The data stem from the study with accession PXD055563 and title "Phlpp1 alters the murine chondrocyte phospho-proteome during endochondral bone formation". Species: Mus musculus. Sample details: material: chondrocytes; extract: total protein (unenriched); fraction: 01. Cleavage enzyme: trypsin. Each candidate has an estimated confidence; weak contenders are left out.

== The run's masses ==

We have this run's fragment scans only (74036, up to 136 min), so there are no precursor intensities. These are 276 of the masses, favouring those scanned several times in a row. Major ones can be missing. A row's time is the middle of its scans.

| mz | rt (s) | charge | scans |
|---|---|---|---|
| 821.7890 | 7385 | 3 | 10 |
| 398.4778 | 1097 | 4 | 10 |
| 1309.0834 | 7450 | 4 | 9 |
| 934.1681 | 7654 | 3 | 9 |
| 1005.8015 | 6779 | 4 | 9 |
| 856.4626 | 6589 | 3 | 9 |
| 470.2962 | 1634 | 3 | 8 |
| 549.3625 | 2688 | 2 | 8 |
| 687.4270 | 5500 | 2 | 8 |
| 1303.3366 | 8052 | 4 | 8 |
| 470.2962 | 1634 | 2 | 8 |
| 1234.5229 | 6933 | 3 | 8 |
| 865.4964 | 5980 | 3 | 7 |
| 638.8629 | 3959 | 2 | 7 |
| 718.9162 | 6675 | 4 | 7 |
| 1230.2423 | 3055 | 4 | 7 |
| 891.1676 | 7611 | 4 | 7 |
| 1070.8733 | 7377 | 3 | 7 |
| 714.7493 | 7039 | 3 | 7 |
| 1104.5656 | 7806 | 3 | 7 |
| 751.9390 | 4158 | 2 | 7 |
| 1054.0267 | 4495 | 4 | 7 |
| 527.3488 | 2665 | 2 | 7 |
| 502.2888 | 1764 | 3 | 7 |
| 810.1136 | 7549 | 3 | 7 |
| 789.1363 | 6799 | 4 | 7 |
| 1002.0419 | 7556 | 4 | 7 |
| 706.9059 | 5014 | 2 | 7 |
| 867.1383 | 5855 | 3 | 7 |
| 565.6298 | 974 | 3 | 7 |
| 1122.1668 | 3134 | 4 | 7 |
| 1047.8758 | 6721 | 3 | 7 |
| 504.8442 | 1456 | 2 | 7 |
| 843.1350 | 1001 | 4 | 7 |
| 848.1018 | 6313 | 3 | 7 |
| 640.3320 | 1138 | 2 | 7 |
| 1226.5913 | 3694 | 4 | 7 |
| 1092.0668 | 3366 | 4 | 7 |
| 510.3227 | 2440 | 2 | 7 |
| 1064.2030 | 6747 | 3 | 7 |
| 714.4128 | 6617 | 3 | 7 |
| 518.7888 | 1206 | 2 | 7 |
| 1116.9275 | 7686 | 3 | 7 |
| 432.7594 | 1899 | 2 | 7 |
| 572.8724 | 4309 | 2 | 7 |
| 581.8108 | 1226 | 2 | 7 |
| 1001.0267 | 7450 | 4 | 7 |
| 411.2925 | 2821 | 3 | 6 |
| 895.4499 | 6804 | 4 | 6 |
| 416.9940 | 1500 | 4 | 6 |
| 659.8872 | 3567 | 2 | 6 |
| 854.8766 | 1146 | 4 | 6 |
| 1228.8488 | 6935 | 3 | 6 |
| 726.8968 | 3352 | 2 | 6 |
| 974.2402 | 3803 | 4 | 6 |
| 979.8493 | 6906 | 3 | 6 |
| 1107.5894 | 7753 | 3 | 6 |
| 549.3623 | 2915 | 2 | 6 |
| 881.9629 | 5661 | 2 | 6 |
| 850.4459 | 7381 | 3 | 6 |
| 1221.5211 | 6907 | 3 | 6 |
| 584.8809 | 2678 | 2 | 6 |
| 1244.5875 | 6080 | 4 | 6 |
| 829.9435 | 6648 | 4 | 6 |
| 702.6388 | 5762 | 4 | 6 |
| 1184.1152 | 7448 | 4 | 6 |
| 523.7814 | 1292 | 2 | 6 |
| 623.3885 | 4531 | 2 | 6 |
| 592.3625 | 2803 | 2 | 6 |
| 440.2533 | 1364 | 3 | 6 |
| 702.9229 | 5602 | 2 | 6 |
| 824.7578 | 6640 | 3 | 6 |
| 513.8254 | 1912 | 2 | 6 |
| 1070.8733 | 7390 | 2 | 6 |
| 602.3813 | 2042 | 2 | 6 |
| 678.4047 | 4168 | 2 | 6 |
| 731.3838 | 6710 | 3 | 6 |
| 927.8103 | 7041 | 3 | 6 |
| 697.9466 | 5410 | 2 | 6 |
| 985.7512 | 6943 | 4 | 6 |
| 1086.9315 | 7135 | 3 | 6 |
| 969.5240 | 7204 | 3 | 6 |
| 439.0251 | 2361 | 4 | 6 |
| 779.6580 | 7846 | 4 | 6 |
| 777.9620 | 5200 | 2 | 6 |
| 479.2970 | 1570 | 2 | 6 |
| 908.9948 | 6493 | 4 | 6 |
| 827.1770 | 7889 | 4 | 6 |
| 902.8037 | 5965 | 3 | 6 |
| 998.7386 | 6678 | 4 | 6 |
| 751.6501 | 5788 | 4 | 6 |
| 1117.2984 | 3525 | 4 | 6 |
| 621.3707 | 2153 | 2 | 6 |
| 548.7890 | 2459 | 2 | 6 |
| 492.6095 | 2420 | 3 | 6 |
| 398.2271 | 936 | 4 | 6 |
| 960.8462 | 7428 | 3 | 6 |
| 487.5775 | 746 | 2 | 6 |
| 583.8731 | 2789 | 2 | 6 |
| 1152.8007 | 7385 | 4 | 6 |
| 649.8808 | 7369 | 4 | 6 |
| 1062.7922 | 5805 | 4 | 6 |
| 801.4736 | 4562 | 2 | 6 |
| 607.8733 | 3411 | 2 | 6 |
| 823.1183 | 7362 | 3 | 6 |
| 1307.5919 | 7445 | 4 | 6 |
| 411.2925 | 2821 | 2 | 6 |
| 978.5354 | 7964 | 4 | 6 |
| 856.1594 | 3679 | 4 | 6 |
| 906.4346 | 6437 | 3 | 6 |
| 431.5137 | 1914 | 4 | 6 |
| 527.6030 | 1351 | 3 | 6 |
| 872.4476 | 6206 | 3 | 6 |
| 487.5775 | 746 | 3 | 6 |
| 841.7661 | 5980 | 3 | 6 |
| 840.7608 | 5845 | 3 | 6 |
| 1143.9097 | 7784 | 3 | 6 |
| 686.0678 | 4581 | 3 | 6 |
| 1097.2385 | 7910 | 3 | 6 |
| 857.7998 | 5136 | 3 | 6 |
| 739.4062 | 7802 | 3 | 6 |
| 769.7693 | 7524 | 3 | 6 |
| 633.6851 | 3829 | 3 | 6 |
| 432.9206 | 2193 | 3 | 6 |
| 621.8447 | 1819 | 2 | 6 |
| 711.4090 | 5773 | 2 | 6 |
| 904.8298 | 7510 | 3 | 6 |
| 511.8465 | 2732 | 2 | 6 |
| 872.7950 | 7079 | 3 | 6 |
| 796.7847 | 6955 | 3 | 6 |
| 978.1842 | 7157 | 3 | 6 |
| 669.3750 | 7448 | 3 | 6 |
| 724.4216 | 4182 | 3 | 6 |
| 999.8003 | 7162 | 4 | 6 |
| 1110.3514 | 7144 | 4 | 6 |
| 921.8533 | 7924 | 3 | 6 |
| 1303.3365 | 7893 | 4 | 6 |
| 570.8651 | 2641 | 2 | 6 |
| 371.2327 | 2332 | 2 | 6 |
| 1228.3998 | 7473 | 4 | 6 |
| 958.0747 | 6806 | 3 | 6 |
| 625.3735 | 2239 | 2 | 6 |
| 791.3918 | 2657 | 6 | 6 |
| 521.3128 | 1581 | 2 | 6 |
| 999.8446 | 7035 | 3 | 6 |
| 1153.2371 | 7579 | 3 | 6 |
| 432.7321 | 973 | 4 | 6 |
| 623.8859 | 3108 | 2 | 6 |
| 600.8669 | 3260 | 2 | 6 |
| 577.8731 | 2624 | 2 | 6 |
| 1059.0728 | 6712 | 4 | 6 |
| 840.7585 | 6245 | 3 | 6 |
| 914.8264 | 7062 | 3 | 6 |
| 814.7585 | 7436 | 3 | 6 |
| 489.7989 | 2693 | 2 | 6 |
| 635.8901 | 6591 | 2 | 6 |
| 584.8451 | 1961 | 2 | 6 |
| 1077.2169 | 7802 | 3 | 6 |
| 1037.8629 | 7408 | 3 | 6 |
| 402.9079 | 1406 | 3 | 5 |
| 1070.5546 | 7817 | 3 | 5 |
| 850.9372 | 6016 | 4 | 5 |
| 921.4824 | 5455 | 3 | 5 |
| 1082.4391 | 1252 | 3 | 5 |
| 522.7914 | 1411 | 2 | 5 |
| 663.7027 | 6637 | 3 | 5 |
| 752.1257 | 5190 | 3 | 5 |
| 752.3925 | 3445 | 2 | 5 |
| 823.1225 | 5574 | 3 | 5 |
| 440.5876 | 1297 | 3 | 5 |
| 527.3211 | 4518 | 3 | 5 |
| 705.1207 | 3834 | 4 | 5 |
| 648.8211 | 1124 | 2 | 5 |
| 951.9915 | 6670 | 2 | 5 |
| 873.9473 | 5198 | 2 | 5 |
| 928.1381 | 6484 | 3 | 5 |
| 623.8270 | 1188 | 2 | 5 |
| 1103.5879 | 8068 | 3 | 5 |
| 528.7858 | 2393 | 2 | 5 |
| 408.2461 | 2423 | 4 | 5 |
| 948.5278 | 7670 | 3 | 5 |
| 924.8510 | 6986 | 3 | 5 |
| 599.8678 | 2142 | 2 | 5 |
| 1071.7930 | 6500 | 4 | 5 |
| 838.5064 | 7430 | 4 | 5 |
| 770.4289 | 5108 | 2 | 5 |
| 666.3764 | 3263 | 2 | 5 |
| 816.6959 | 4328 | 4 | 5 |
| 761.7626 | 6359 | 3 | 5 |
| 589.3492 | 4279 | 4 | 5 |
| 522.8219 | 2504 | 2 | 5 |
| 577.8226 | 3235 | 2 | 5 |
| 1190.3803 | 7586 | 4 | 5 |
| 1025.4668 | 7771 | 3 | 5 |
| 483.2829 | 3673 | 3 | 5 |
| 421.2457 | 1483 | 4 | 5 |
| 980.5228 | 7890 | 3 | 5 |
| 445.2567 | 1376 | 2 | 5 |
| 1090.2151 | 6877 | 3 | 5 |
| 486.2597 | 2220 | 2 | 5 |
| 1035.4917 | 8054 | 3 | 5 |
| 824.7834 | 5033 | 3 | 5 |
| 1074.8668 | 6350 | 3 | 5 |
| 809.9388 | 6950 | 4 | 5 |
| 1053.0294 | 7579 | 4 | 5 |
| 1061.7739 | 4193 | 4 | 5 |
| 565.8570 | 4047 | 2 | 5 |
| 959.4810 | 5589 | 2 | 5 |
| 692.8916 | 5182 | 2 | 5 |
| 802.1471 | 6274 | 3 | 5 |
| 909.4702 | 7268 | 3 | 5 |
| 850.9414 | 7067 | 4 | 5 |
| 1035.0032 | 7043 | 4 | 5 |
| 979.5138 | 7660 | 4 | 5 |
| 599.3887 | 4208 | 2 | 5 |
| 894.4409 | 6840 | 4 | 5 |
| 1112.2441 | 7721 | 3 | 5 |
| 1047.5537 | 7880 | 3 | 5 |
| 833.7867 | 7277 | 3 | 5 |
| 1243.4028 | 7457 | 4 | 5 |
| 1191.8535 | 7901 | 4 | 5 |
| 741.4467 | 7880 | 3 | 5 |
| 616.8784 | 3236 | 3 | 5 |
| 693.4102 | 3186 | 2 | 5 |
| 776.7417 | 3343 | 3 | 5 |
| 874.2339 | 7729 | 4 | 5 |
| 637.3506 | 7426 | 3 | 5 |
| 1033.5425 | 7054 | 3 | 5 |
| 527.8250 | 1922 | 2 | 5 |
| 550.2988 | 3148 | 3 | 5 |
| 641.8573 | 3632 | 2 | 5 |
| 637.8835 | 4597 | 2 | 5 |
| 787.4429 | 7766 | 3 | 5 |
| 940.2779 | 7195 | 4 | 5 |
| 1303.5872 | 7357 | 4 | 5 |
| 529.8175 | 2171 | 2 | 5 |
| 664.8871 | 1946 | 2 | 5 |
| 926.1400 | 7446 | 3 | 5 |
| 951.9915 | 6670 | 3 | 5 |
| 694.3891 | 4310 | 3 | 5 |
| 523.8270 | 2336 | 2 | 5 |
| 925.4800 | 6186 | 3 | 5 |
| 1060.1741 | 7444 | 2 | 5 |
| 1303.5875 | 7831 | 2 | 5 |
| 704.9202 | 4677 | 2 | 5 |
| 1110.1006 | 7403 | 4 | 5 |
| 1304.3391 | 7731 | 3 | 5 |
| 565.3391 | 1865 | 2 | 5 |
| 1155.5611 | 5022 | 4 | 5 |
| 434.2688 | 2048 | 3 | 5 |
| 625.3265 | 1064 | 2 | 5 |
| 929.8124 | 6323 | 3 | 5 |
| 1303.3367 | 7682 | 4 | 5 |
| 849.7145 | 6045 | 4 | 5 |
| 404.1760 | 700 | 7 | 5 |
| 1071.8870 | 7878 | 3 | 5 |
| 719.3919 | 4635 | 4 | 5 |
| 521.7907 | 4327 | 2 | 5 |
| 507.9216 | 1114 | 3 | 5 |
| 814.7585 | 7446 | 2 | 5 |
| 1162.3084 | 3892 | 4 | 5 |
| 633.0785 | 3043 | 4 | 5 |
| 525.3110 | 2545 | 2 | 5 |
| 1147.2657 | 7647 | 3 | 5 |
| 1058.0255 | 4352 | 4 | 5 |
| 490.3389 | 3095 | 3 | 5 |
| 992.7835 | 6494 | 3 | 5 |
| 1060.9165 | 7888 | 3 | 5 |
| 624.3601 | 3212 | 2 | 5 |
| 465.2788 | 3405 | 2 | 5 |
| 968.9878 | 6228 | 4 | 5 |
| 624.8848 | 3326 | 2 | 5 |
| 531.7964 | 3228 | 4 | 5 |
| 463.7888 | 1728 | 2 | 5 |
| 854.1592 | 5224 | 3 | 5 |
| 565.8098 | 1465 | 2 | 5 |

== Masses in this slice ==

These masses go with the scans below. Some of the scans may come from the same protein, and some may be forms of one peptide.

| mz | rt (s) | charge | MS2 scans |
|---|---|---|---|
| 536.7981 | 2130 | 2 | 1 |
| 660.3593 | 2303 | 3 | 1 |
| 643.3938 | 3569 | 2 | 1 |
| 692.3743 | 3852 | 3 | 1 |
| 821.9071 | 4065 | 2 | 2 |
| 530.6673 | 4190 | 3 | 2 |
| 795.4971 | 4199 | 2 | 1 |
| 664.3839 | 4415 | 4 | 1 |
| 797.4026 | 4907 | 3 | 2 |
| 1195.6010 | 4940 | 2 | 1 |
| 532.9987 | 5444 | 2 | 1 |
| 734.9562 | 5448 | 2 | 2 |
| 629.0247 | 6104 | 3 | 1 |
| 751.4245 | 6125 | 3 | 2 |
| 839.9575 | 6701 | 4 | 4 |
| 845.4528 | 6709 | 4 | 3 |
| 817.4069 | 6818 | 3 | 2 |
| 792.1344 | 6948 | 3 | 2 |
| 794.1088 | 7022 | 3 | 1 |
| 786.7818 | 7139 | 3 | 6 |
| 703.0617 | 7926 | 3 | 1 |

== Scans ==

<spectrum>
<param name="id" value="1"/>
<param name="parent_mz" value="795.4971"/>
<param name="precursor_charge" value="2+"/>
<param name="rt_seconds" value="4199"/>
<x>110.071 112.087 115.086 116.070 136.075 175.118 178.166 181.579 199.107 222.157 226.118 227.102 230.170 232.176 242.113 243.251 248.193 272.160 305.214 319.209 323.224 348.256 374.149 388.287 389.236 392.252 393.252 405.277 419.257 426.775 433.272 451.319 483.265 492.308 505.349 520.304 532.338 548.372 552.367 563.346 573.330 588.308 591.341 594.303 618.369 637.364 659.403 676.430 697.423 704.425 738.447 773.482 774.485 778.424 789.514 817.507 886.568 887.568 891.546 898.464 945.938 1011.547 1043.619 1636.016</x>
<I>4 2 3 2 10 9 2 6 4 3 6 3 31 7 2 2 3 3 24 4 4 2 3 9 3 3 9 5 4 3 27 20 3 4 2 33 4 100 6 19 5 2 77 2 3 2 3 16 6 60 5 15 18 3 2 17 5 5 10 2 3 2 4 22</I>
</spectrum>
Identified fragments: 451.319 -> y1; 548.372 -> y2; 676.430 -> y3; 773.482 -> y4; 886.568 -> y5; 433.272 -> b1; 520.304 -> b2; 591.341 -> b3; 704.425 -> b4; 817.507 -> b5; 659.403 -> y3-NH3; 573.330 -> b3-H2O; 405.277 -> a1; 492.308 -> a2; 563.346 -> a3; 789.514 -> a5; 226.118 -> internal PQ; 272.160 -> internal SAI; 305.214 -> tag ion; 887.568 -> y5 M+1
Assignment: (tmtpro)-QSAILPQPK(tmtpro) (prob. 99%)
Protein: Protein SET (Set, Q9EQU5)

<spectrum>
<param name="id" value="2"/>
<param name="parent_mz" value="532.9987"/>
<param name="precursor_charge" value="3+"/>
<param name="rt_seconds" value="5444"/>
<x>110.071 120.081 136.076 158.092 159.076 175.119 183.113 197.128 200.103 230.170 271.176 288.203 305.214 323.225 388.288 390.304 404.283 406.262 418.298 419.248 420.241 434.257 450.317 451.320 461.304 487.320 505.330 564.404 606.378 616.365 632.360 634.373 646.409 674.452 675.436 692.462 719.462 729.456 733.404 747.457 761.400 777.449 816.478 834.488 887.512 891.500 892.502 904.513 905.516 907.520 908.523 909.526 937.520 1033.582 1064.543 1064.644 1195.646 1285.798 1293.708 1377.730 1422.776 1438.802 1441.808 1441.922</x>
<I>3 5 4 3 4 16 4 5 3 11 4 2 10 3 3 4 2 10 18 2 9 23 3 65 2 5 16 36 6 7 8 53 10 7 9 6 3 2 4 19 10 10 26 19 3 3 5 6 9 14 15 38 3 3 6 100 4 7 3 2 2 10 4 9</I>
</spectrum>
Identified fragments: 451.320 -> y1; 564.404 -> y2; 692.462 -> y3; 418.298 -> b1; 505.330 -> b2; 634.373 -> b3; 747.457 -> b4; 834.488 -> b5; 1033.582 -> b7; 674.452 -> y3-H2O; 675.436 -> y3-NH3; 487.320 -> b2-H2O; 616.365 -> b3-H2O; 816.478 -> b5-H2O; 887.512 -> b6-H2O; 390.304 -> a1; 606.378 -> a3; 719.462 -> a4; 159.076 -> internal SA; 200.103 -> internal AQ; 305.214 -> tag ion
Assignment: (tmtpro)-LSELSAQLK(tmtpro) (prob. 99%)
Protein: Golgin subfamily A member 4 (Golga4, Q91VW5)

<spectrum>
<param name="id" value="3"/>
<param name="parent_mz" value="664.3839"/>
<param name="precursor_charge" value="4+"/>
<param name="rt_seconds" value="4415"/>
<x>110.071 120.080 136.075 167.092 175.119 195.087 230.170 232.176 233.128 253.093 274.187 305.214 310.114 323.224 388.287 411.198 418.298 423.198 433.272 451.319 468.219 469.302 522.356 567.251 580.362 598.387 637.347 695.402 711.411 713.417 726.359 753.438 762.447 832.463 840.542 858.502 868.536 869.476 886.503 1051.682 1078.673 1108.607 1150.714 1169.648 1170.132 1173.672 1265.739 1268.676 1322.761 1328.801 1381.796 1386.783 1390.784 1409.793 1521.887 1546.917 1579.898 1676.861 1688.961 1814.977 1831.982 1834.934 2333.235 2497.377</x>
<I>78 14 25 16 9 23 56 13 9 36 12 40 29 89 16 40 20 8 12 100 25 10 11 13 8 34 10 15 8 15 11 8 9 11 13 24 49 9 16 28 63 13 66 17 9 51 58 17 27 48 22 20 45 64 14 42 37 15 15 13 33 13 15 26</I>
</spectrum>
Identified fragments: 451.319 -> y1; 598.387 -> y2; 858.502 -> y4; 1108.607 -> y6; 433.272 -> b1; 886.503 -> b5; 1546.917 -> b8; 869.476 -> b5-NH3; 120.080 -> Imm-F; 136.075 -> Imm-Y; 305.214 -> tag ion
Assignment: (tmtpro)-QRPAEIK(tmtpro)DYSPYFK(tmtpro) (prob. 90%)
Protein: Keratin, type I cytoskeletal 14 (KRT14, P02533, Homo sapiens) (or a close relative), a common contaminant

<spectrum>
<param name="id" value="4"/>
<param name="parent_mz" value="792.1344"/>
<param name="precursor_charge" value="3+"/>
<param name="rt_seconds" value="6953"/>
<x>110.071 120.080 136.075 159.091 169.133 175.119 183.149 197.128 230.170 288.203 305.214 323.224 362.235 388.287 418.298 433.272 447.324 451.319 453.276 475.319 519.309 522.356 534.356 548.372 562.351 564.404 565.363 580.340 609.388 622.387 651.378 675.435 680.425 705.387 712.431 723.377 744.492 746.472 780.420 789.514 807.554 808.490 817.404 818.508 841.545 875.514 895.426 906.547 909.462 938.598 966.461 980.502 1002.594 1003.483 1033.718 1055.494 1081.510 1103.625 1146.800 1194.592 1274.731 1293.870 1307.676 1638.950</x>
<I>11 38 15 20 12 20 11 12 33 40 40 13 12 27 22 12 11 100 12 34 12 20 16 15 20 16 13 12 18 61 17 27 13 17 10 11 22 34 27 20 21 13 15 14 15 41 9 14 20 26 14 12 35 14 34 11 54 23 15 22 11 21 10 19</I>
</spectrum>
Identified fragments: 451.319 -> y1; 808.490 -> y4; 453.276 -> y5^2; 1002.594 -> y6; 418.298 -> b1; 475.319 -> b2; 562.351 -> b3; 675.435 -> b4; 746.472 -> b5; 875.514 -> b6; 1103.625 -> b8; 580.340 -> y2-H2O; 744.492 -> y4-CH4SO; 841.545 -> y5-CH4SO; 938.598 -> y6-CH4SO; 447.324 -> a2; 534.356 -> a3; 305.214 -> tag ion
Assignment: (tmtpro)-LGSIAEIDLGVPPPIM(ox)K(tmtpro) (prob. 99%)
Protein: Serrate RNA effector molecule homolog (Srrt, Q99MR6)

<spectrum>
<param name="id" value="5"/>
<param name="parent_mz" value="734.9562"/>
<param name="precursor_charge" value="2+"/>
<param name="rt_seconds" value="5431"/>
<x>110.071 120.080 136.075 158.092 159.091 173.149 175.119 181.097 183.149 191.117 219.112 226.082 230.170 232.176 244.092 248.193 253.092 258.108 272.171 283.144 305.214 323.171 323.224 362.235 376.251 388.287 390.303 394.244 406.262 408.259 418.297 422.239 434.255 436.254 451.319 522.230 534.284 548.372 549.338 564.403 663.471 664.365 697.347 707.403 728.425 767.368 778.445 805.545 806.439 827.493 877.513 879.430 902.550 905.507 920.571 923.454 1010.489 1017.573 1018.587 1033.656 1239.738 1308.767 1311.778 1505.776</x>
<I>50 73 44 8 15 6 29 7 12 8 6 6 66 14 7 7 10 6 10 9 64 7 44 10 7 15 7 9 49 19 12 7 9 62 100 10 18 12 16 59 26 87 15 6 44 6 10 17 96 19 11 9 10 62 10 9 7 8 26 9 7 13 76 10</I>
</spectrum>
Identified fragments: 451.319 -> y1; 564.403 -> y2; 663.471 -> y3; 805.545 -> y5; 920.571 -> y6; 1033.656 -> y7; 436.254 -> b1; 549.338 -> b2; 664.365 -> b3; 806.439 -> b5; 905.507 -> b6; 1018.587 -> b7; 408.259 -> a1; 778.445 -> a5; 877.513 -> a6; 258.108 -> internal DAA; 305.214 -> tag ion
Assignment: (tmtpro)-MLDAAVIK(tmtpro) (prob. 99%)
Protein: Serrate RNA effector molecule homolog (Srrt, Q99MR6)

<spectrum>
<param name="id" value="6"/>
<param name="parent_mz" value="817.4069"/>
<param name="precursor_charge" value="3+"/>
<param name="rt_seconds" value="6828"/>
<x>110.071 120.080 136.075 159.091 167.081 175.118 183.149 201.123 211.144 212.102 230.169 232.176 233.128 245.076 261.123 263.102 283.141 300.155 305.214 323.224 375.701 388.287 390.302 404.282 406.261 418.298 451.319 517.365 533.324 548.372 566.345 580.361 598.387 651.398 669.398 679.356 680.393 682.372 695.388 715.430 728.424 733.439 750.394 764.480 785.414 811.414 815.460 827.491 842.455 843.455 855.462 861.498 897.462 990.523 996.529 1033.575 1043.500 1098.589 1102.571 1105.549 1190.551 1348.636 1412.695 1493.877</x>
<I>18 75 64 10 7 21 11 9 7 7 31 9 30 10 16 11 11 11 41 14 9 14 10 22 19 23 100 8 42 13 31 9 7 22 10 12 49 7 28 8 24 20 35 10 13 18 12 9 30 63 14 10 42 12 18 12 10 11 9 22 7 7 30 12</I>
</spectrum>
Identified fragments: 451.319 -> y1; 566.345 -> y2; 695.388 -> y3; 842.455 -> y4; 1102.571 -> y6; 418.298 -> b1; 533.324 -> b2; 680.393 -> b3; 843.455 -> b4; 990.523 -> b5; 1105.549 -> b6; 1348.636 -> b8; 390.302 -> a1; 815.460 -> a4; 212.102 -> internal NP; 233.128 -> internal PY-CO; 245.076 -> internal DE; 261.123 -> internal PY; 263.102 -> internal DF; 120.080 -> Imm-F; 136.075 -> Imm-Y; 305.214 -> tag ion
Assignment: (tmtpro)-IDFYFDENPYFEN(deam)K(tmtpro) (prob. 99%)
Protein: Protein SET (Set, Q9EQU5)

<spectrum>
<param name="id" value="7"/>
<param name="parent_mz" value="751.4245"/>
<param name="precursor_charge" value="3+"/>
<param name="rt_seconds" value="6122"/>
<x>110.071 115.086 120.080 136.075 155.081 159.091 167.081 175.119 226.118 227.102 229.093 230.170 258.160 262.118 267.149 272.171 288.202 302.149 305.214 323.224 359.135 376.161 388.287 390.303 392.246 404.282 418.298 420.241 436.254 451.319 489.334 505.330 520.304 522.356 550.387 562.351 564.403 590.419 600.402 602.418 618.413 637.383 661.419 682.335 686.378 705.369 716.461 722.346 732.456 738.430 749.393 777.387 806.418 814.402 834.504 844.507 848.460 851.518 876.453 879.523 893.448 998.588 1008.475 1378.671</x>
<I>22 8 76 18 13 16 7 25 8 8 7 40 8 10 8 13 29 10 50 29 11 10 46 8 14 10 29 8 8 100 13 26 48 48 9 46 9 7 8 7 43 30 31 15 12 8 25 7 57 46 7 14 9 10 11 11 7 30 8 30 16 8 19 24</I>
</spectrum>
Identified fragments: 451.319 -> y1; 522.356 -> y2; 637.383 -> y3; 738.430 -> y4; 851.518 -> y5; 998.588 -> y6; 562.351 -> b2; 661.419 -> b3; 732.456 -> b4; 879.523 -> b5; 505.330 -> y2-NH3; 229.093 -> internal NN; 262.118 -> internal FN; 376.161 -> internal FNN; 120.080 -> Imm-F; 305.214 -> tag ion
Assignment: K(tmtpro)EVAFFNNFLTDAK(tmtpro) (prob. 98%)
Protein: Serrate RNA effector molecule homolog (Srrt, Q99MR6)

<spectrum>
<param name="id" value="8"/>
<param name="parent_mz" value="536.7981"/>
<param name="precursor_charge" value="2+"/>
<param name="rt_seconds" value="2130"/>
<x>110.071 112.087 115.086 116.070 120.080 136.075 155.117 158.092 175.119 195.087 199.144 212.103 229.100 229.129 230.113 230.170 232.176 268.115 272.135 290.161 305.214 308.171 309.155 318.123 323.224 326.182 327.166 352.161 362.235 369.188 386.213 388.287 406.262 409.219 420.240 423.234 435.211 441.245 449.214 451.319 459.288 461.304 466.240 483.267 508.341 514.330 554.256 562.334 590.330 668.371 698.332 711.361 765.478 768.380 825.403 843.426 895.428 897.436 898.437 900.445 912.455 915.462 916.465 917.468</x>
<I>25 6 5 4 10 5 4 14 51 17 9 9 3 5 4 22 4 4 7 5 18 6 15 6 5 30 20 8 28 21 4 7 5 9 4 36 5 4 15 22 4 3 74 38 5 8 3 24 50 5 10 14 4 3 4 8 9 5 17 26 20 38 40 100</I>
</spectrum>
Identified fragments: 175.119 -> y1; 386.213 -> y3; 483.267 -> y4; 711.361 -> y6; 362.235 -> b1; 459.288 -> b2; 590.330 -> b3; 158.092 -> y1-NH3; 272.135 -> y2-NH3; 369.188 -> y3-NH3; 466.240 -> y4-NH3; 562.334 -> a3; 309.155 -> internal PPN; 112.087 -> Imm-R-NH3; 305.214 -> tag ion
Assignment: (tmtpro)-GPMPPNR (prob. 95%)
Protein: Serrate RNA effector molecule homolog (Srrt, Q99MR6)

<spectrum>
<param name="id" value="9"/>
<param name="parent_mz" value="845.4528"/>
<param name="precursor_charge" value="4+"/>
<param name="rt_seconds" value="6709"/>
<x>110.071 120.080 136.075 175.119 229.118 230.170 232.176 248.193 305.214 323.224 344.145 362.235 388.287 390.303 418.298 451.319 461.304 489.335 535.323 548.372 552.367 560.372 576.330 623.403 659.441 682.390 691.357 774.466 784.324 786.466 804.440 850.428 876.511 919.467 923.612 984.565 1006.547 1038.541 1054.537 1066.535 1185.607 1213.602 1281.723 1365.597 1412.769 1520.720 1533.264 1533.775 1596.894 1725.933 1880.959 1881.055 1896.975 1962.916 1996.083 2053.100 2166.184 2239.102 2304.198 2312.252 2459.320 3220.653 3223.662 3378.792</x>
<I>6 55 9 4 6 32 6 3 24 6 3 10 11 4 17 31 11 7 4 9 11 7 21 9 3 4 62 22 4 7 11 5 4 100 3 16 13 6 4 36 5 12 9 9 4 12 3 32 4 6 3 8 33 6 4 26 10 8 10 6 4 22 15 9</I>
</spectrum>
Identified fragments: 451.319 -> y1; 552.367 -> y2; 623.403 -> y3; 786.466 -> y4; 984.565 -> y6; 1881.055 -> y11; 1996.083 -> y12; 2053.100 -> y13; 2166.184 -> y14; 362.235 -> b1; 461.304 -> b2; 576.330 -> b3; 691.357 -> b4; 804.440 -> b5; 919.467 -> b6; 1066.535 -> b7; 1213.602 -> b8; 1962.916 -> b15; 1038.541 -> a7; 1185.607 -> a8; 3378.792 -> p; 229.118 -> internal DL; 344.145 -> internal DDL; 120.080 -> Imm-F; 136.075 -> Imm-Y; 305.214 -> tag ion
Assignment: (tmtpro)-GVDDLDFFIGDEAIEK(tmtpro)PTYATK(tmtpro) with a sodium ion in place of a proton (+21.982 Da) (unlocalised) (prob. 90%)
Protein: Actin-related protein 3 (Actr3, Q99JY9)

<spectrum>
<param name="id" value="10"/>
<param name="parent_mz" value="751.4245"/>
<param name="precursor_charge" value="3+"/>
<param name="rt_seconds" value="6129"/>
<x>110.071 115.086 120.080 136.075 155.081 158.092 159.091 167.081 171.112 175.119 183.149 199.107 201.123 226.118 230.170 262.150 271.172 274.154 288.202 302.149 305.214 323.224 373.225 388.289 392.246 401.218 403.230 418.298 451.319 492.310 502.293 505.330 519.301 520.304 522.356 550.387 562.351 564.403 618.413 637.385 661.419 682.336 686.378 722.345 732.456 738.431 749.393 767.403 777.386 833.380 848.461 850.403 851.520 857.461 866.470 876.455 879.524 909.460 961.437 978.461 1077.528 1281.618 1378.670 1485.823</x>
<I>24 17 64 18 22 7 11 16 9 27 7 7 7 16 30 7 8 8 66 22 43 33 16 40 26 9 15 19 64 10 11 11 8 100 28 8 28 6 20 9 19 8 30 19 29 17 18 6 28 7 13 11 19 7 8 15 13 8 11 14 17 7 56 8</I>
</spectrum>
Same precursor as scan 7 and at about the same time. The peaks in common include that scan's b3, b4, b5, y1, y2, y3, y4 and y5.
Identified fragments: 451.319 -> y1; 522.356 -> y2; 637.385 -> y3; 738.431 -> y4; 851.520 -> y5; 562.351 -> b2; 661.419 -> b3; 732.456 -> b4; 879.524 -> b5; 505.330 -> y2-NH3; 120.080 -> Imm-F; 305.214 -> tag ion
Assignment: K(tmtpro)EVAFFNNFLTDAK(tmtpro) (prob. 95%)
Protein: Serrate RNA effector molecule homolog (Srrt, Q99MR6)

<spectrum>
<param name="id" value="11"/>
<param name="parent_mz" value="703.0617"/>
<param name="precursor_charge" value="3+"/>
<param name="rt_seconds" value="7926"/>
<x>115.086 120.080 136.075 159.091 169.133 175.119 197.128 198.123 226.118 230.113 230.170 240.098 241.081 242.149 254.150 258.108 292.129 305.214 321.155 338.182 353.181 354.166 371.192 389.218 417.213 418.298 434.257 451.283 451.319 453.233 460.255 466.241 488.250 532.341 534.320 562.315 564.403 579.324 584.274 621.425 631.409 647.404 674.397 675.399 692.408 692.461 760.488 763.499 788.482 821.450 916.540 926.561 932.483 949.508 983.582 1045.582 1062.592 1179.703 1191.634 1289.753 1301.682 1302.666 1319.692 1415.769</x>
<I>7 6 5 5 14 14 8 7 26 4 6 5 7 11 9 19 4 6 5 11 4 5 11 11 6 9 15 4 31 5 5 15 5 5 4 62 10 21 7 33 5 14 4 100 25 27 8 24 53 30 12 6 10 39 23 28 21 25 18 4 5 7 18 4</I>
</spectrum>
Identified fragments: 175.119 -> y1; 338.182 -> y2; 466.241 -> y3; 579.324 -> y4; 692.408 -> y5; 821.450 -> y6; 949.508 -> y7; 1062.592 -> y8; 1191.634 -> y9; 1319.692 -> y10; 434.257 -> b1; 562.315 -> b2; 675.399 -> b3; 788.482 -> b4; 916.540 -> b5; 1045.582 -> b6; 1415.769 -> b9; 321.155 -> y2-NH3; 932.483 -> y7-NH3; 1301.682 -> y10-H2O; 1302.666 -> y10-NH3; 534.320 -> a2; 647.404 -> a3; 760.488 -> a4; 230.113 -> internal QE-CO; 240.098 -> internal QE-H2O; 242.149 -> internal QL; 258.108 -> internal QE; 292.129 -> internal QY; 353.181 -> internal IQE-H2O; 371.192 -> internal IQE; 136.075 -> Imm-Y; 305.214 -> tag ion
Assignment: (tmtpro)-EQLIQELQELLQYR (prob. 99%)
Protein: Myomegalin (Pde4dip, Q80YT7)

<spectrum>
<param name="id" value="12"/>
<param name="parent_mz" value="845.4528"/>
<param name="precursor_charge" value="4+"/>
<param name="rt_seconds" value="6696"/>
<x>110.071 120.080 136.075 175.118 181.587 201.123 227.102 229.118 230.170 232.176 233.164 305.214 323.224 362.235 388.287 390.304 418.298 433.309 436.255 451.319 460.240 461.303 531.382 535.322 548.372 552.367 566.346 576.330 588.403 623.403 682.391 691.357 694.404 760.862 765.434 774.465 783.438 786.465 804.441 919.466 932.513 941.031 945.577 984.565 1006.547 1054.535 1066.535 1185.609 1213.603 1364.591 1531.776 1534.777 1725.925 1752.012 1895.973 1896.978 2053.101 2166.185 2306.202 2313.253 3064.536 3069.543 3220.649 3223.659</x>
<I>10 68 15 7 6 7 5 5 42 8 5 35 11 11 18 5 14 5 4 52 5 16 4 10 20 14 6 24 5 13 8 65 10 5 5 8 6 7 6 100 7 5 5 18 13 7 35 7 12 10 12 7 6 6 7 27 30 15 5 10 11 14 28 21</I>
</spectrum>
The same precursor as scan 9 and at about the same time. A modification may sit on another residue here, which would move the fragments between the two sites. Recurring here: that scan's b8, y1, y2, y3, y4, y6, y13 and y14.
Identified fragments: 451.319 -> y1; 552.367 -> y2; 623.403 -> y3; 786.465 -> y4; 984.565 -> y6; 1752.012 -> y10; 941.031 -> y11^2; 2053.101 -> y13; 2166.185 -> y14; 2313.253 -> y15; 362.235 -> b1; 461.303 -> b2; 576.330 -> b3; 691.357 -> b4; 804.441 -> b5; 919.466 -> b6; 1066.535 -> b7; 1213.603 -> b8; 932.513 -> y11-NH3^2; 433.309 -> a2; 1185.609 -> a8; 201.123 -> internal DL-CO; 229.118 -> internal DL; 120.080 -> Imm-F; 136.075 -> Imm-Y; 305.214 -> tag ion
Assignment: (tmtpro)-GVDDLDFFIGDEAIEK(tmtpro)PTYATK(tmtpro) plus a sodium ion in place of a proton (+21.982 Da), site not determined (prob. 90%)
Protein: Actin-related protein 3 (Actr3, Q99JY9)

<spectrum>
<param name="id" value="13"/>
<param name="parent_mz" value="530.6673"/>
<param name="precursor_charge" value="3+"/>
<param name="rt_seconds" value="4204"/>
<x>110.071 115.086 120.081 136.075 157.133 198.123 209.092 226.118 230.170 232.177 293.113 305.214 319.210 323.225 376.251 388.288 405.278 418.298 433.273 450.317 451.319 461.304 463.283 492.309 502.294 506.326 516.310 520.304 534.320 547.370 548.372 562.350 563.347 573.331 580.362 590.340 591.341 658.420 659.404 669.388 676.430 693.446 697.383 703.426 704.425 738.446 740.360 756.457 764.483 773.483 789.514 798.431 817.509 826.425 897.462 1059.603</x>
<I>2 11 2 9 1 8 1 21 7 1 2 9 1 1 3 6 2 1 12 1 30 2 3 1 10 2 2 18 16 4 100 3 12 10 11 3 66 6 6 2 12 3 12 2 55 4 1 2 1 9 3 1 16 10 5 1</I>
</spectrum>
Same neutral mass as scan 1, at another charge and at about the same time. The peaks in common include scan 1's b2, b3, b4, b5, y1, y2, y3 and y4.
Identified fragments: 451.319 -> y1; 548.372 -> y2; 676.430 -> y3; 773.483 -> y4; 433.273 -> b1; 520.304 -> b2; 591.341 -> b3; 704.425 -> b4; 817.509 -> b5; 658.420 -> y3-H2O; 659.404 -> y3-NH3; 756.457 -> y4-NH3; 502.294 -> b2-H2O; 573.331 -> b3-H2O; 405.278 -> a1; 492.309 -> a2; 563.347 -> a3; 789.514 -> a5; 198.123 -> internal PQ-CO; 226.118 -> internal PQ; 305.214 -> tag ion
Assignment: (tmtpro)-QSAILPQPK(tmtpro) (prob. 99%)
Protein: Protein SET (Set, Q9EQU5)

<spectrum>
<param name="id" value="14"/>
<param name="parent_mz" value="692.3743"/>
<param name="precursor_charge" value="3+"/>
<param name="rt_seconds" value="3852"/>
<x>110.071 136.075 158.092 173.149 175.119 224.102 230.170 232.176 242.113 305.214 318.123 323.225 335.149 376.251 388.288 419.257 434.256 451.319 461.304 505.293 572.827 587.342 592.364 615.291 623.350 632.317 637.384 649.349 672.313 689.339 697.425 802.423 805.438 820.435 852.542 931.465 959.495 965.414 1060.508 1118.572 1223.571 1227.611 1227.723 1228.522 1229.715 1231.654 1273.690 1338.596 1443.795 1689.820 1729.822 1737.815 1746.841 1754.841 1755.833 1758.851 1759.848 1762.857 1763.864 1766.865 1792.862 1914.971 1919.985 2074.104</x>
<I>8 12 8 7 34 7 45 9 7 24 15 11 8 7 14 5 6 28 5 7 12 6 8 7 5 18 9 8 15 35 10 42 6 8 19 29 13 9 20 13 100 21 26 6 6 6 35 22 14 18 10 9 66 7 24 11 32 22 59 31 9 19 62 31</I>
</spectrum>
Identified fragments: 175.119 -> y1; 335.149 -> y2; 632.317 -> y5; 689.339 -> y6; 802.423 -> y7; 931.465 -> y8; 1060.508 -> y9; 1223.571 -> y10; 1338.596 -> y11; 852.542 -> b2; 572.827 -> b4^2; 1273.690 -> b5; 1443.795 -> b7; 158.092 -> y1-NH3; 318.123 -> y2-NH3; 615.291 -> y5-NH3; 672.313 -> y6-NH3; 805.438 -> b9-H2O^2; 224.102 -> internal GPS-H2O; 242.113 -> internal GPS; 136.075 -> Imm-Y; 305.214 -> tag ion
Assignment: (tmtpro)-K(tmtpro)DYEEIGPSIC(cam)R (prob. 99%)
Protein: Actin-related protein 3 (Actr3, Q99JY9)

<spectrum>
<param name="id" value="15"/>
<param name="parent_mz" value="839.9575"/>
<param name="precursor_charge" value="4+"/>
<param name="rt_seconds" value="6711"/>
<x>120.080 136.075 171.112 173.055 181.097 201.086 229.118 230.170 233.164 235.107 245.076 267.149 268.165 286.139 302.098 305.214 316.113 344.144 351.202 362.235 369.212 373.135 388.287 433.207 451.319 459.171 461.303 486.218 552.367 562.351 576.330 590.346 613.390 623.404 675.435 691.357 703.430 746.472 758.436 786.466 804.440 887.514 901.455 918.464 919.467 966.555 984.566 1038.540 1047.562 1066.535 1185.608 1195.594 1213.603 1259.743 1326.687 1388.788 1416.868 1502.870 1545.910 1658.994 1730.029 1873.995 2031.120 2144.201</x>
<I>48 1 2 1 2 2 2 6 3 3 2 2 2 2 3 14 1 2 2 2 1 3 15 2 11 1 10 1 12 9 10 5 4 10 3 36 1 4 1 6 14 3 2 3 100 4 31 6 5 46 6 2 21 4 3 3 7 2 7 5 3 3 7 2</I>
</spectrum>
Compared with scan 9, this peptide measures about 21.98 Da lighter. Recurring here: that scan's b6, b7, b8, y1, y2, y3, y4 and y6. Moved by the same mass: that scan's y13 to 2031.120, y14 to 2144.201.
Identified fragments: 451.319 -> y1; 552.367 -> y2; 623.404 -> y3; 786.466 -> y4; 887.514 -> y5; 984.566 -> y6; 1416.868 -> y7; 1545.910 -> y8; 1658.994 -> y9; 1730.029 -> y10; 2031.120 -> y13; 2144.201 -> y14; 362.235 -> b1; 461.303 -> b2; 576.330 -> b3; 691.357 -> b4; 804.440 -> b5; 919.467 -> b6; 1066.535 -> b7; 1213.603 -> b8; 1326.687 -> b9; 966.555 -> y6-H2O; 901.455 -> b6-H2O; 1195.594 -> b8-H2O; 1038.540 -> a7; 1185.608 -> a8; 171.112 -> internal IG; 173.055 -> internal GD; 201.086 -> internal EA; 229.118 -> internal DL; 235.107 -> internal YA; 245.076 -> internal DE; 286.139 -> internal IGD; 302.098 -> internal GDE; 316.113 -> internal DEA; 344.144 -> internal DDL; 373.135 -> internal GDEA; 433.207 -> internal FIGD; 459.171 -> internal DDLD; 562.351 -> internal EK(tmtpro); 675.435 -> internal IEK(tmtpro); 746.472 -> internal AIEK(tmtpro); 120.080 -> Imm-F; 136.075 -> Imm-Y; 305.214 -> tag ion
Assignment: (tmtpro)-GVDDLDFFIGDEAIEK(tmtpro)PTYATK(tmtpro) (prob. 99%)
Protein: Actin-related protein 3 (Actr3, Q99JY9)

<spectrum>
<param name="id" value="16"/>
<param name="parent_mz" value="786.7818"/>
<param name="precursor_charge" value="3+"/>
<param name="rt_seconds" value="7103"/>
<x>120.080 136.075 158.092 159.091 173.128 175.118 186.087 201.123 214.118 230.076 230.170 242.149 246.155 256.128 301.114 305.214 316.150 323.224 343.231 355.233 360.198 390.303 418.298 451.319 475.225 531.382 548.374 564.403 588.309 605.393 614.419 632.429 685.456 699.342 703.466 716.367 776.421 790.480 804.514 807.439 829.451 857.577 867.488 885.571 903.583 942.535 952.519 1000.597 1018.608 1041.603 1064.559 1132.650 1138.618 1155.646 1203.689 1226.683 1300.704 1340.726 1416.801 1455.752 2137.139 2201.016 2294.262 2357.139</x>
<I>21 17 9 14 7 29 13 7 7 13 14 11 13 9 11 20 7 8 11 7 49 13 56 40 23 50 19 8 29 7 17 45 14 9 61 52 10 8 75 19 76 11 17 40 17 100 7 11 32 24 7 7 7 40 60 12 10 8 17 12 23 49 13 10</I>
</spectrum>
Identified fragments: 175.118 -> y1; 246.155 -> y2; 360.198 -> y3; 475.225 -> y4; 588.309 -> y5; 716.367 -> y6; 829.451 -> y7; 942.535 -> y8; 1041.603 -> y9; 1155.646 -> y10; 1226.683 -> y11; 1340.726 -> y12; 1455.752 -> y13; 418.298 -> b1; 531.382 -> b2; 632.429 -> b3; 703.466 -> b4; 804.514 -> b5; 903.583 -> b6; 1018.608 -> b7; 1132.650 -> b8; 1203.689 -> b9; 1416.801 -> b11; 158.092 -> y1-NH3; 699.342 -> y6-NH3; 1138.618 -> y10-NH3; 614.419 -> b3-H2O; 685.456 -> b4-H2O; 885.571 -> b6-H2O; 1000.597 -> b7-H2O; 1300.704 -> b10-NH3; 390.303 -> a1; 173.128 -> internal TV-CO; 186.087 -> internal NA; 201.123 -> internal TV; 214.118 -> internal NV; 230.076 -> internal DN; 242.149 -> internal LQ; 301.114 -> internal DNA; 316.150 -> internal TVD; 355.233 -> internal LLQ; 305.214 -> tag ion
Assignment: (tmtpro)-ILTATVDNANVLLQIDNAR (prob. 99%)
Protein: Keratin, type I cytoskeletal 14 (KRT14, P02533, Homo sapiens) (or a close relative), a common contaminant

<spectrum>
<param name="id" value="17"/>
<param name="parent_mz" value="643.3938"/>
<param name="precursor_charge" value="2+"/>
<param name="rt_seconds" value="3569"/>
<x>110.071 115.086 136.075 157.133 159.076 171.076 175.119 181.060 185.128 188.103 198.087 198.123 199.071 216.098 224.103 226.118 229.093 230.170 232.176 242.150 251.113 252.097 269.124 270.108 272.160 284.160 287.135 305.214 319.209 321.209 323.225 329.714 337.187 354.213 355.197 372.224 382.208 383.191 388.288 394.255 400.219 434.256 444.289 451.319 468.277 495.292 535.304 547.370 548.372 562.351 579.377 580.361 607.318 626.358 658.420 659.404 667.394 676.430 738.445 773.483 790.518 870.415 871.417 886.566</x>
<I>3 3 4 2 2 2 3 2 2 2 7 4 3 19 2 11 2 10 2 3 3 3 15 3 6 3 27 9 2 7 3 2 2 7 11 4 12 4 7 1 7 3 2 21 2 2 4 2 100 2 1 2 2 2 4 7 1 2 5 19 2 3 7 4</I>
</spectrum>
Relative to scan 1, this peptide measures about 304.21 Da lighter. The peaks in common include that scan's y1, y2, y3, y4 and y5. Moved by the same mass: that scan's b2 to 216.098, b3 to 287.135, b4 to 400.219.
Identified fragments: 451.319 -> y1; 548.372 -> y2; 676.430 -> y3; 773.483 -> y4; 886.566 -> y5; 216.098 -> b2; 287.135 -> b3; 400.219 -> b4; 658.420 -> y3-H2O; 659.404 -> y3-NH3; 198.087 -> b2-H2O; 199.071 -> b2-NH3; 269.124 -> b3-H2O; 270.108 -> b3-NH3; 382.208 -> b4-H2O; 383.191 -> b4-NH3; 495.292 -> b5-H2O; 188.103 -> a2; 372.224 -> a4; 157.133 -> internal AI-CO; 159.076 -> internal SA; 185.128 -> internal AI; 198.123 -> internal PQ-CO; 226.118 -> internal PQ; 272.160 -> internal SAI; 305.214 -> tag ion
Assignment: QSAILPQPK(tmtpro) (prob. 99%)
Protein: Protein SET (Set, Q9EQU5)

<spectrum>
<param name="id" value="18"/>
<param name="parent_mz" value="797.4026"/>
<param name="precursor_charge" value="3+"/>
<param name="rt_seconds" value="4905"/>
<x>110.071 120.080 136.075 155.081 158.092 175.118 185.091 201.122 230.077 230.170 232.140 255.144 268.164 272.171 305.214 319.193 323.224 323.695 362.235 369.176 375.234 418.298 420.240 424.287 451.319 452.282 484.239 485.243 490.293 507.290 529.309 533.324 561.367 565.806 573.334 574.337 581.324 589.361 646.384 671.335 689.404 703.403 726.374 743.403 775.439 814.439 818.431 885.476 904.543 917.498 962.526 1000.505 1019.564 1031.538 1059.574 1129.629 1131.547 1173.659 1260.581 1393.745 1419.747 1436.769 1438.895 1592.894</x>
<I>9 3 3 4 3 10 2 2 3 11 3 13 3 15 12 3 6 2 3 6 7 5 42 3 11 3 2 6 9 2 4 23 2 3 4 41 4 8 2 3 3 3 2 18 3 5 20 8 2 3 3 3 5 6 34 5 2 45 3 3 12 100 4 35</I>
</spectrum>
Identified fragments: 175.118 -> y1; 375.234 -> y3; 743.403 -> y7; 814.439 -> y8; 885.476 -> y9; 1000.505 -> y10; 1131.547 -> y11; 1260.581 -> y12; 362.235 -> b1; 490.293 -> b2; 589.361 -> b3; 646.384 -> b4; 703.403 -> b5; 818.431 -> b6; 917.498 -> b7; 1031.538 -> b8; 158.092 -> y1-NH3; 726.374 -> y7-NH3; 561.367 -> a3; 305.214 -> tag ion
Assignment: (tmtpro)-GQVGGDVNVEMDAAPGVDLSR (prob. 99%)
Protein: Keratin, type I cytoskeletal 14 (KRT14, P02533, Homo sapiens) (or a close relative), a common contaminant

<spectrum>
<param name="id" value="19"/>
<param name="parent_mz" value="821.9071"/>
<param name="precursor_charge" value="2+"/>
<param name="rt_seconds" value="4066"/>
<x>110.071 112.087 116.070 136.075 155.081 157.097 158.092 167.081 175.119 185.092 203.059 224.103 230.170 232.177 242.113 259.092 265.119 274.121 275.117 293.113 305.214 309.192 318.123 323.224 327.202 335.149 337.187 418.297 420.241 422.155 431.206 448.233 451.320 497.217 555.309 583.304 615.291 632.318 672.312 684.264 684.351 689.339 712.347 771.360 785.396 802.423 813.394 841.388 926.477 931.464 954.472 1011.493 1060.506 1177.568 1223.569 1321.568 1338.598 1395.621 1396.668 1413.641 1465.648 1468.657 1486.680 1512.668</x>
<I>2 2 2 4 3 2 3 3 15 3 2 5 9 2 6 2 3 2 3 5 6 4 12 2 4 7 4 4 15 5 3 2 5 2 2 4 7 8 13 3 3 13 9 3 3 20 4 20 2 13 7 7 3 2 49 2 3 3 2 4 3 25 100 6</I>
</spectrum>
Relative to scan 14, the neutral mass is about 432.30 Da lighter. Recurring here: scan 14's y1, y2, y5, y6, y7, y8, y9 and y10. Moved by the same mass: that scan's b2 to 420.241 (b1 here), b5 to 841.388 (b4 here), b7 to 1011.493 (b6 here).
Identified fragments: 175.119 -> y1; 335.149 -> y2; 448.233 -> y3; 632.318 -> y5; 689.339 -> y6; 802.423 -> y7; 931.464 -> y8; 1060.506 -> y9; 1223.569 -> y10; 420.241 -> b1; 583.304 -> b2; 712.347 -> b3; 841.388 -> b4; 954.472 -> b5; 1011.493 -> b6; 158.092 -> y1-NH3; 318.123 -> y2-NH3; 431.206 -> y3-NH3; 615.291 -> y5-NH3; 672.312 -> y6-NH3; 785.396 -> y7-NH3; 1177.568 -> b8-H2O; 555.309 -> a2; 684.351 -> a3; 926.477 -> a5; 813.394 -> p-NH3^2; 155.081 -> internal GP; 157.097 -> internal PS-CO; 167.081 -> internal PS-H2O; 185.092 -> internal PS; 224.103 -> internal GPS-H2O; 242.113 -> internal GPS; 259.092 -> internal EE; 265.119 -> internal YE-CO; 274.121 -> internal IC(cam); 293.113 -> internal YE; 422.155 -> internal YEE; 112.087 -> Imm-R-NH3; 136.075 -> Imm-Y; 305.214 -> tag ion
Assignment: (tmtpro)-DYEEIGPSIC(cam)R (prob. 99%)
Protein: Actin-related protein 3 (Actr3, Q99JY9)

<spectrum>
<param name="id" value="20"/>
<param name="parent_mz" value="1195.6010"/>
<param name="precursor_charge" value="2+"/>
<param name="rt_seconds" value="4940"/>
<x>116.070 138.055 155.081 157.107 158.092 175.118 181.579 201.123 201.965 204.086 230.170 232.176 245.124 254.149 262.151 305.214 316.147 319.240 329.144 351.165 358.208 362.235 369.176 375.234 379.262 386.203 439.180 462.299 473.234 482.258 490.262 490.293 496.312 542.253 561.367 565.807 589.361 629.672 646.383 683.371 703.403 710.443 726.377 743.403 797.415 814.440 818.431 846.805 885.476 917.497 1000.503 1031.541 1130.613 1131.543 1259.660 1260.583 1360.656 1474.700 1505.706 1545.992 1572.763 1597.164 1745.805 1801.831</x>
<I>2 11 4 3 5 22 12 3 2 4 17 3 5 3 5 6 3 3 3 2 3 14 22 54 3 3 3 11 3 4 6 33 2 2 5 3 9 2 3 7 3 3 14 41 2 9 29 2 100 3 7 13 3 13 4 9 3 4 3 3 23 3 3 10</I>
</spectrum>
The same neutral mass as scan 18, at another charge. Recurring here: that scan's y1, y3, y7, y8, y9, y10, y11 and y12.
Identified fragments: 175.118 -> y1; 262.151 -> y2; 375.234 -> y3; 490.262 -> y4; 743.403 -> y7; 814.440 -> y8; 885.476 -> y9; 1000.503 -> y10; 1131.543 -> y11; 1260.583 -> y12; 1572.763 -> y15; 1801.831 -> y18; 362.235 -> b1; 490.293 -> b2; 589.361 -> b3; 646.383 -> b4; 703.403 -> b5; 818.431 -> b6; 917.497 -> b7; 1031.541 -> b8; 1130.613 -> b9; 1259.660 -> b10; 1505.706 -> b12; 157.107 -> y1-H2O; 158.092 -> y1-NH3; 245.124 -> y2-NH3; 358.208 -> y3-NH3; 473.234 -> y4-NH3; 726.377 -> y7-NH3; 797.415 -> y8-NH3; 462.299 -> a2; 561.367 -> a3; 155.081 -> internal PG; 201.123 -> internal LS; 254.149 -> internal PGV; 316.147 -> internal DLS; 329.144 -> internal DVN; 369.176 -> internal PGVD; 482.258 -> internal PGVDL; 305.214 -> tag ion
Assignment: (tmtpro)-GQVGGDVNVEMDAAPGVDLSR (prob. 99%)
Protein: Keratin, type I cytoskeletal 14 (KRT14, P02533, Homo sapiens) (or a close relative), a common contaminant

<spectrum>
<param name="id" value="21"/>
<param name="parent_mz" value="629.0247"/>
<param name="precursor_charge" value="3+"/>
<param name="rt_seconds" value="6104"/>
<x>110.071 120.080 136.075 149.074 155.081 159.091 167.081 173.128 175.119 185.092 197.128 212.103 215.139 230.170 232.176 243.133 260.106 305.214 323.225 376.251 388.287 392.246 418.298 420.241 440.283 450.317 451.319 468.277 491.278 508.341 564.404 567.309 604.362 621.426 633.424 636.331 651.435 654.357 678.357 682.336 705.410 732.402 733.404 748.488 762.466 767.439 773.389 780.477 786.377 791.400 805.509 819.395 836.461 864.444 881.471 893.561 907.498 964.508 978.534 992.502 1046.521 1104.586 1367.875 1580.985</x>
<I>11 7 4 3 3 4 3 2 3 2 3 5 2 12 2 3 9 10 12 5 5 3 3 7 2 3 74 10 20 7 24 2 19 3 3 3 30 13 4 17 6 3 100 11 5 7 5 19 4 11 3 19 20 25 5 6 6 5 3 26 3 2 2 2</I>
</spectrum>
Identified fragments: 451.319 -> y1; 564.404 -> y2; 651.435 -> y3; 780.477 -> y4; 893.561 -> y5; 376.251 -> b1; 491.278 -> b2; 604.362 -> b3; 733.404 -> b4; 864.444 -> b5; 992.502 -> b6; 633.424 -> y3-H2O; 762.466 -> y4-H2O; 705.410 -> a4; 964.508 -> a6; 215.139 -> internal LE-CO; 243.133 -> internal LE; 260.106 -> internal MQ; 305.214 -> tag ion
Assignment: (tmtpro)-ADLEMQIESLK(tmtpro) (prob. 99%)
Protein: Keratin, type I cytoskeletal 14 (KRT14, P02533, Homo sapiens) (or a close relative), a common contaminant

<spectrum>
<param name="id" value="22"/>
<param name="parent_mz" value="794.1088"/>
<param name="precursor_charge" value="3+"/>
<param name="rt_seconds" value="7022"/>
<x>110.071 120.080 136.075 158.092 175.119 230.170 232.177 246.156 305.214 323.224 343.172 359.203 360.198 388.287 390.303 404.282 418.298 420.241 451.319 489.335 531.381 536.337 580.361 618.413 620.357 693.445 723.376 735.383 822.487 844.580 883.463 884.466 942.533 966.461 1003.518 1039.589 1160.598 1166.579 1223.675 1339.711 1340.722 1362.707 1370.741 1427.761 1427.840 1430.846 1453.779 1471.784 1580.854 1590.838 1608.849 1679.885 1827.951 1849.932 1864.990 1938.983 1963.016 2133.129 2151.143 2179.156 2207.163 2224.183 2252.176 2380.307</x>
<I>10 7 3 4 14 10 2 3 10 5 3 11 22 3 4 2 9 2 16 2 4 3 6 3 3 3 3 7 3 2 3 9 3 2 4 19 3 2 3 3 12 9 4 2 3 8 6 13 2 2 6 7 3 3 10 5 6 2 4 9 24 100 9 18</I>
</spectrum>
Identified fragments: 175.119 -> y1; 246.156 -> y2; 360.198 -> y3; 942.533 -> y8; 1340.722 -> y12; 1849.932 -> y17; 1963.016 -> y18; 418.298 -> b1; 531.381 -> b2; 1339.711 -> b10; 158.092 -> y1-NH3; 343.172 -> y3-NH3; 390.303 -> a1; 2380.307 -> p; 305.214 -> tag ion
Assignment: (tmtpro)-ILTATVDNANVLLQIDNAR and a sodium ion in place of a proton (+21.982 Da), position not fixed by the fragments (prob. 40%)
Protein: Keratin, type I cytoskeletal 14 (KRT14, P02533, Homo sapiens) (or a close relative), a common contaminant, if the peptide is right

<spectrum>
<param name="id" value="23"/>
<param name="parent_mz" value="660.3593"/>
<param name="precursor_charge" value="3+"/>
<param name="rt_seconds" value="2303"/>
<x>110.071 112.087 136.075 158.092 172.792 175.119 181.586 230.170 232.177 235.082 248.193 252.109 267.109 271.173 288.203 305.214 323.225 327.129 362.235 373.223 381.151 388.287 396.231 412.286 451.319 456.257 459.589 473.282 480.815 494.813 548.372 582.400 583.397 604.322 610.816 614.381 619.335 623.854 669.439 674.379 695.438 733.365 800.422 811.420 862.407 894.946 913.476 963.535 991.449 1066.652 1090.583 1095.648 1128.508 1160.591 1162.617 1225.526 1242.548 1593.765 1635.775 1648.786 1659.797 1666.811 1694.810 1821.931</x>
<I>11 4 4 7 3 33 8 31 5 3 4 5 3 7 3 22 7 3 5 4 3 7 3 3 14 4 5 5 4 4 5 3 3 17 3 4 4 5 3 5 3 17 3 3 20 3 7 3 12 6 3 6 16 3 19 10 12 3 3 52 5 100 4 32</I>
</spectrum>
Identified fragments: 175.119 -> y1; 288.203 -> y2; 473.282 -> y4; 604.322 -> y5; 733.365 -> y6; 862.407 -> y7; 991.449 -> y8; 1128.508 -> y9; 1242.548 -> y10; 494.813 -> b3^2; 623.854 -> b5^2; 158.092 -> y1-NH3; 271.173 -> y2-NH3; 456.257 -> y4-NH3; 1225.526 -> y10-NH3; 381.151 -> internal NHE; 110.071 -> Imm-H; 112.087 -> Imm-R-NH3; 305.214 -> tag ion
Assignment: (tmtpro)-K(tmtpro)NHEEEMNALR (prob. 99%)
Protein: Keratin, type I cytoskeletal 14 (KRT14, P02533, Homo sapiens) (or a close relative), a common contaminant

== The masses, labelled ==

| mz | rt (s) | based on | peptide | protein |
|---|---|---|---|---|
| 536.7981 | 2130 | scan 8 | (tmtpro)-GPMPPNR | Srrt |
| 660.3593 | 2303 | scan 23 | (tmtpro)-K(tmtpro)NHEEEMNALR | KRT14 of Homo sapiens (or a close relative), a contaminant |
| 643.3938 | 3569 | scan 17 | QSAILPQPK(tmtpro) | Set |
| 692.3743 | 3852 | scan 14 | (tmtpro)-K(tmtpro)DYEEIGPSIC(cam)R | Actr3 |
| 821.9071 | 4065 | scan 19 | (tmtpro)-DYEEIGPSIC(cam)R | Actr3 |
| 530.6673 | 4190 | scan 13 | (tmtpro)-QSAILPQPK(tmtpro) | Set |
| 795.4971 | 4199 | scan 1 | (tmtpro)-QSAILPQPK(tmtpro) | Set |
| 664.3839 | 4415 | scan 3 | (tmtpro)-QRPAEIK(tmtpro)DYSPYFK(tmtpro) | KRT14 of Homo sapiens (or a close relative), a contaminant |
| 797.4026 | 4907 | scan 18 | (tmtpro)-GQVGGDVNVEMDAAPGVDLSR | KRT14 of Homo sapiens (or a close relative), a contaminant |
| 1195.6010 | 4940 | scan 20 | (tmtpro)-GQVGGDVNVEMDAAPGVDLSR | KRT14 of Homo sapiens (or a close relative), a contaminant |
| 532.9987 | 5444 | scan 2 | (tmtpro)-LSELSAQLK(tmtpro) | Golga4 |
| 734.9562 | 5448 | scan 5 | (tmtpro)-MLDAAVIK(tmtpro) | Srrt |
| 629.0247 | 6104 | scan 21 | (tmtpro)-ADLEMQIESLK(tmtpro) | KRT14 of Homo sapiens (or a close relative), a contaminant |
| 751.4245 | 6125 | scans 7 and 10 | K(tmtpro)EVAFFNNFLTDAK(tmtpro) | Srrt |
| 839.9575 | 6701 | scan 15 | (tmtpro)-GVDDLDFFIGDEAIEK(tmtpro)PTYATK(tmtpro) | Actr3 |
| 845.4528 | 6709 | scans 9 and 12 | (tmtpro)-GVDDLDFFIGDEAIEK(tmtpro)PTYATK(tmtpro) plus a sodium ion in place of a proton (+21.982 Da), site not determined | Actr3 |
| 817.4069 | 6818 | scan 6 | (tmtpro)-IDFYFDENPYFEN(deam)K(tmtpro) | Set |
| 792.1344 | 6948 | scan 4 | (tmtpro)-LGSIAEIDLGVPPPIM(ox)K(tmtpro) | Srrt |
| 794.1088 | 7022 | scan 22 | (tmtpro)-ILTATVDNANVLLQIDNAR and a sodium ion in place of a proton (+21.982 Da), position not fixed by the fragments (only a guess) | KRT14 of Homo sapiens (or a close relative), a contaminant, if the peptide is right |
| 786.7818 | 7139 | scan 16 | (tmtpro)-ILTATVDNANVLLQIDNAR | KRT14 of Homo sapiens (or a close relative), a contaminant |
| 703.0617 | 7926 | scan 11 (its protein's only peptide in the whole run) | (tmtpro)-EQLIQELQELLQYR | Pde4dip (rests on one peptide) |

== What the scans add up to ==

- Scans 1, 6, 13 and 17: 2 peptides of Protein SET (Set, Q9EQU5). These scans cover residues 6-14 and 136-149 of its 289 residues.
- Scans 3, 16, 18, 20, 21 and 23: 5 peptides of Keratin, type I cytoskeletal 14 (KRT14, P02533, Homo sapiens), a common contaminant. These scans cover residues 154-167, 176-194, 233-243 and 251-282 of its 472 residues. 3 of the peptides could also come from a close relative. Scan 22 may belong here too.
- Scans 4, 5, 7, 8 and 10: 4 peptides of Serrate RNA effector molecule homolog (Srrt, Q99MR6). These scans cover residues 134-150, 249-256, 646-652 and 744-757 of its 875 residues.
- Scans 9, 12, 14, 15 and 19: 3 peptides of Actin-related protein 3 (Actr3, Q99JY9). These scans cover residues 54-75 and 398-409 of its 418 residues.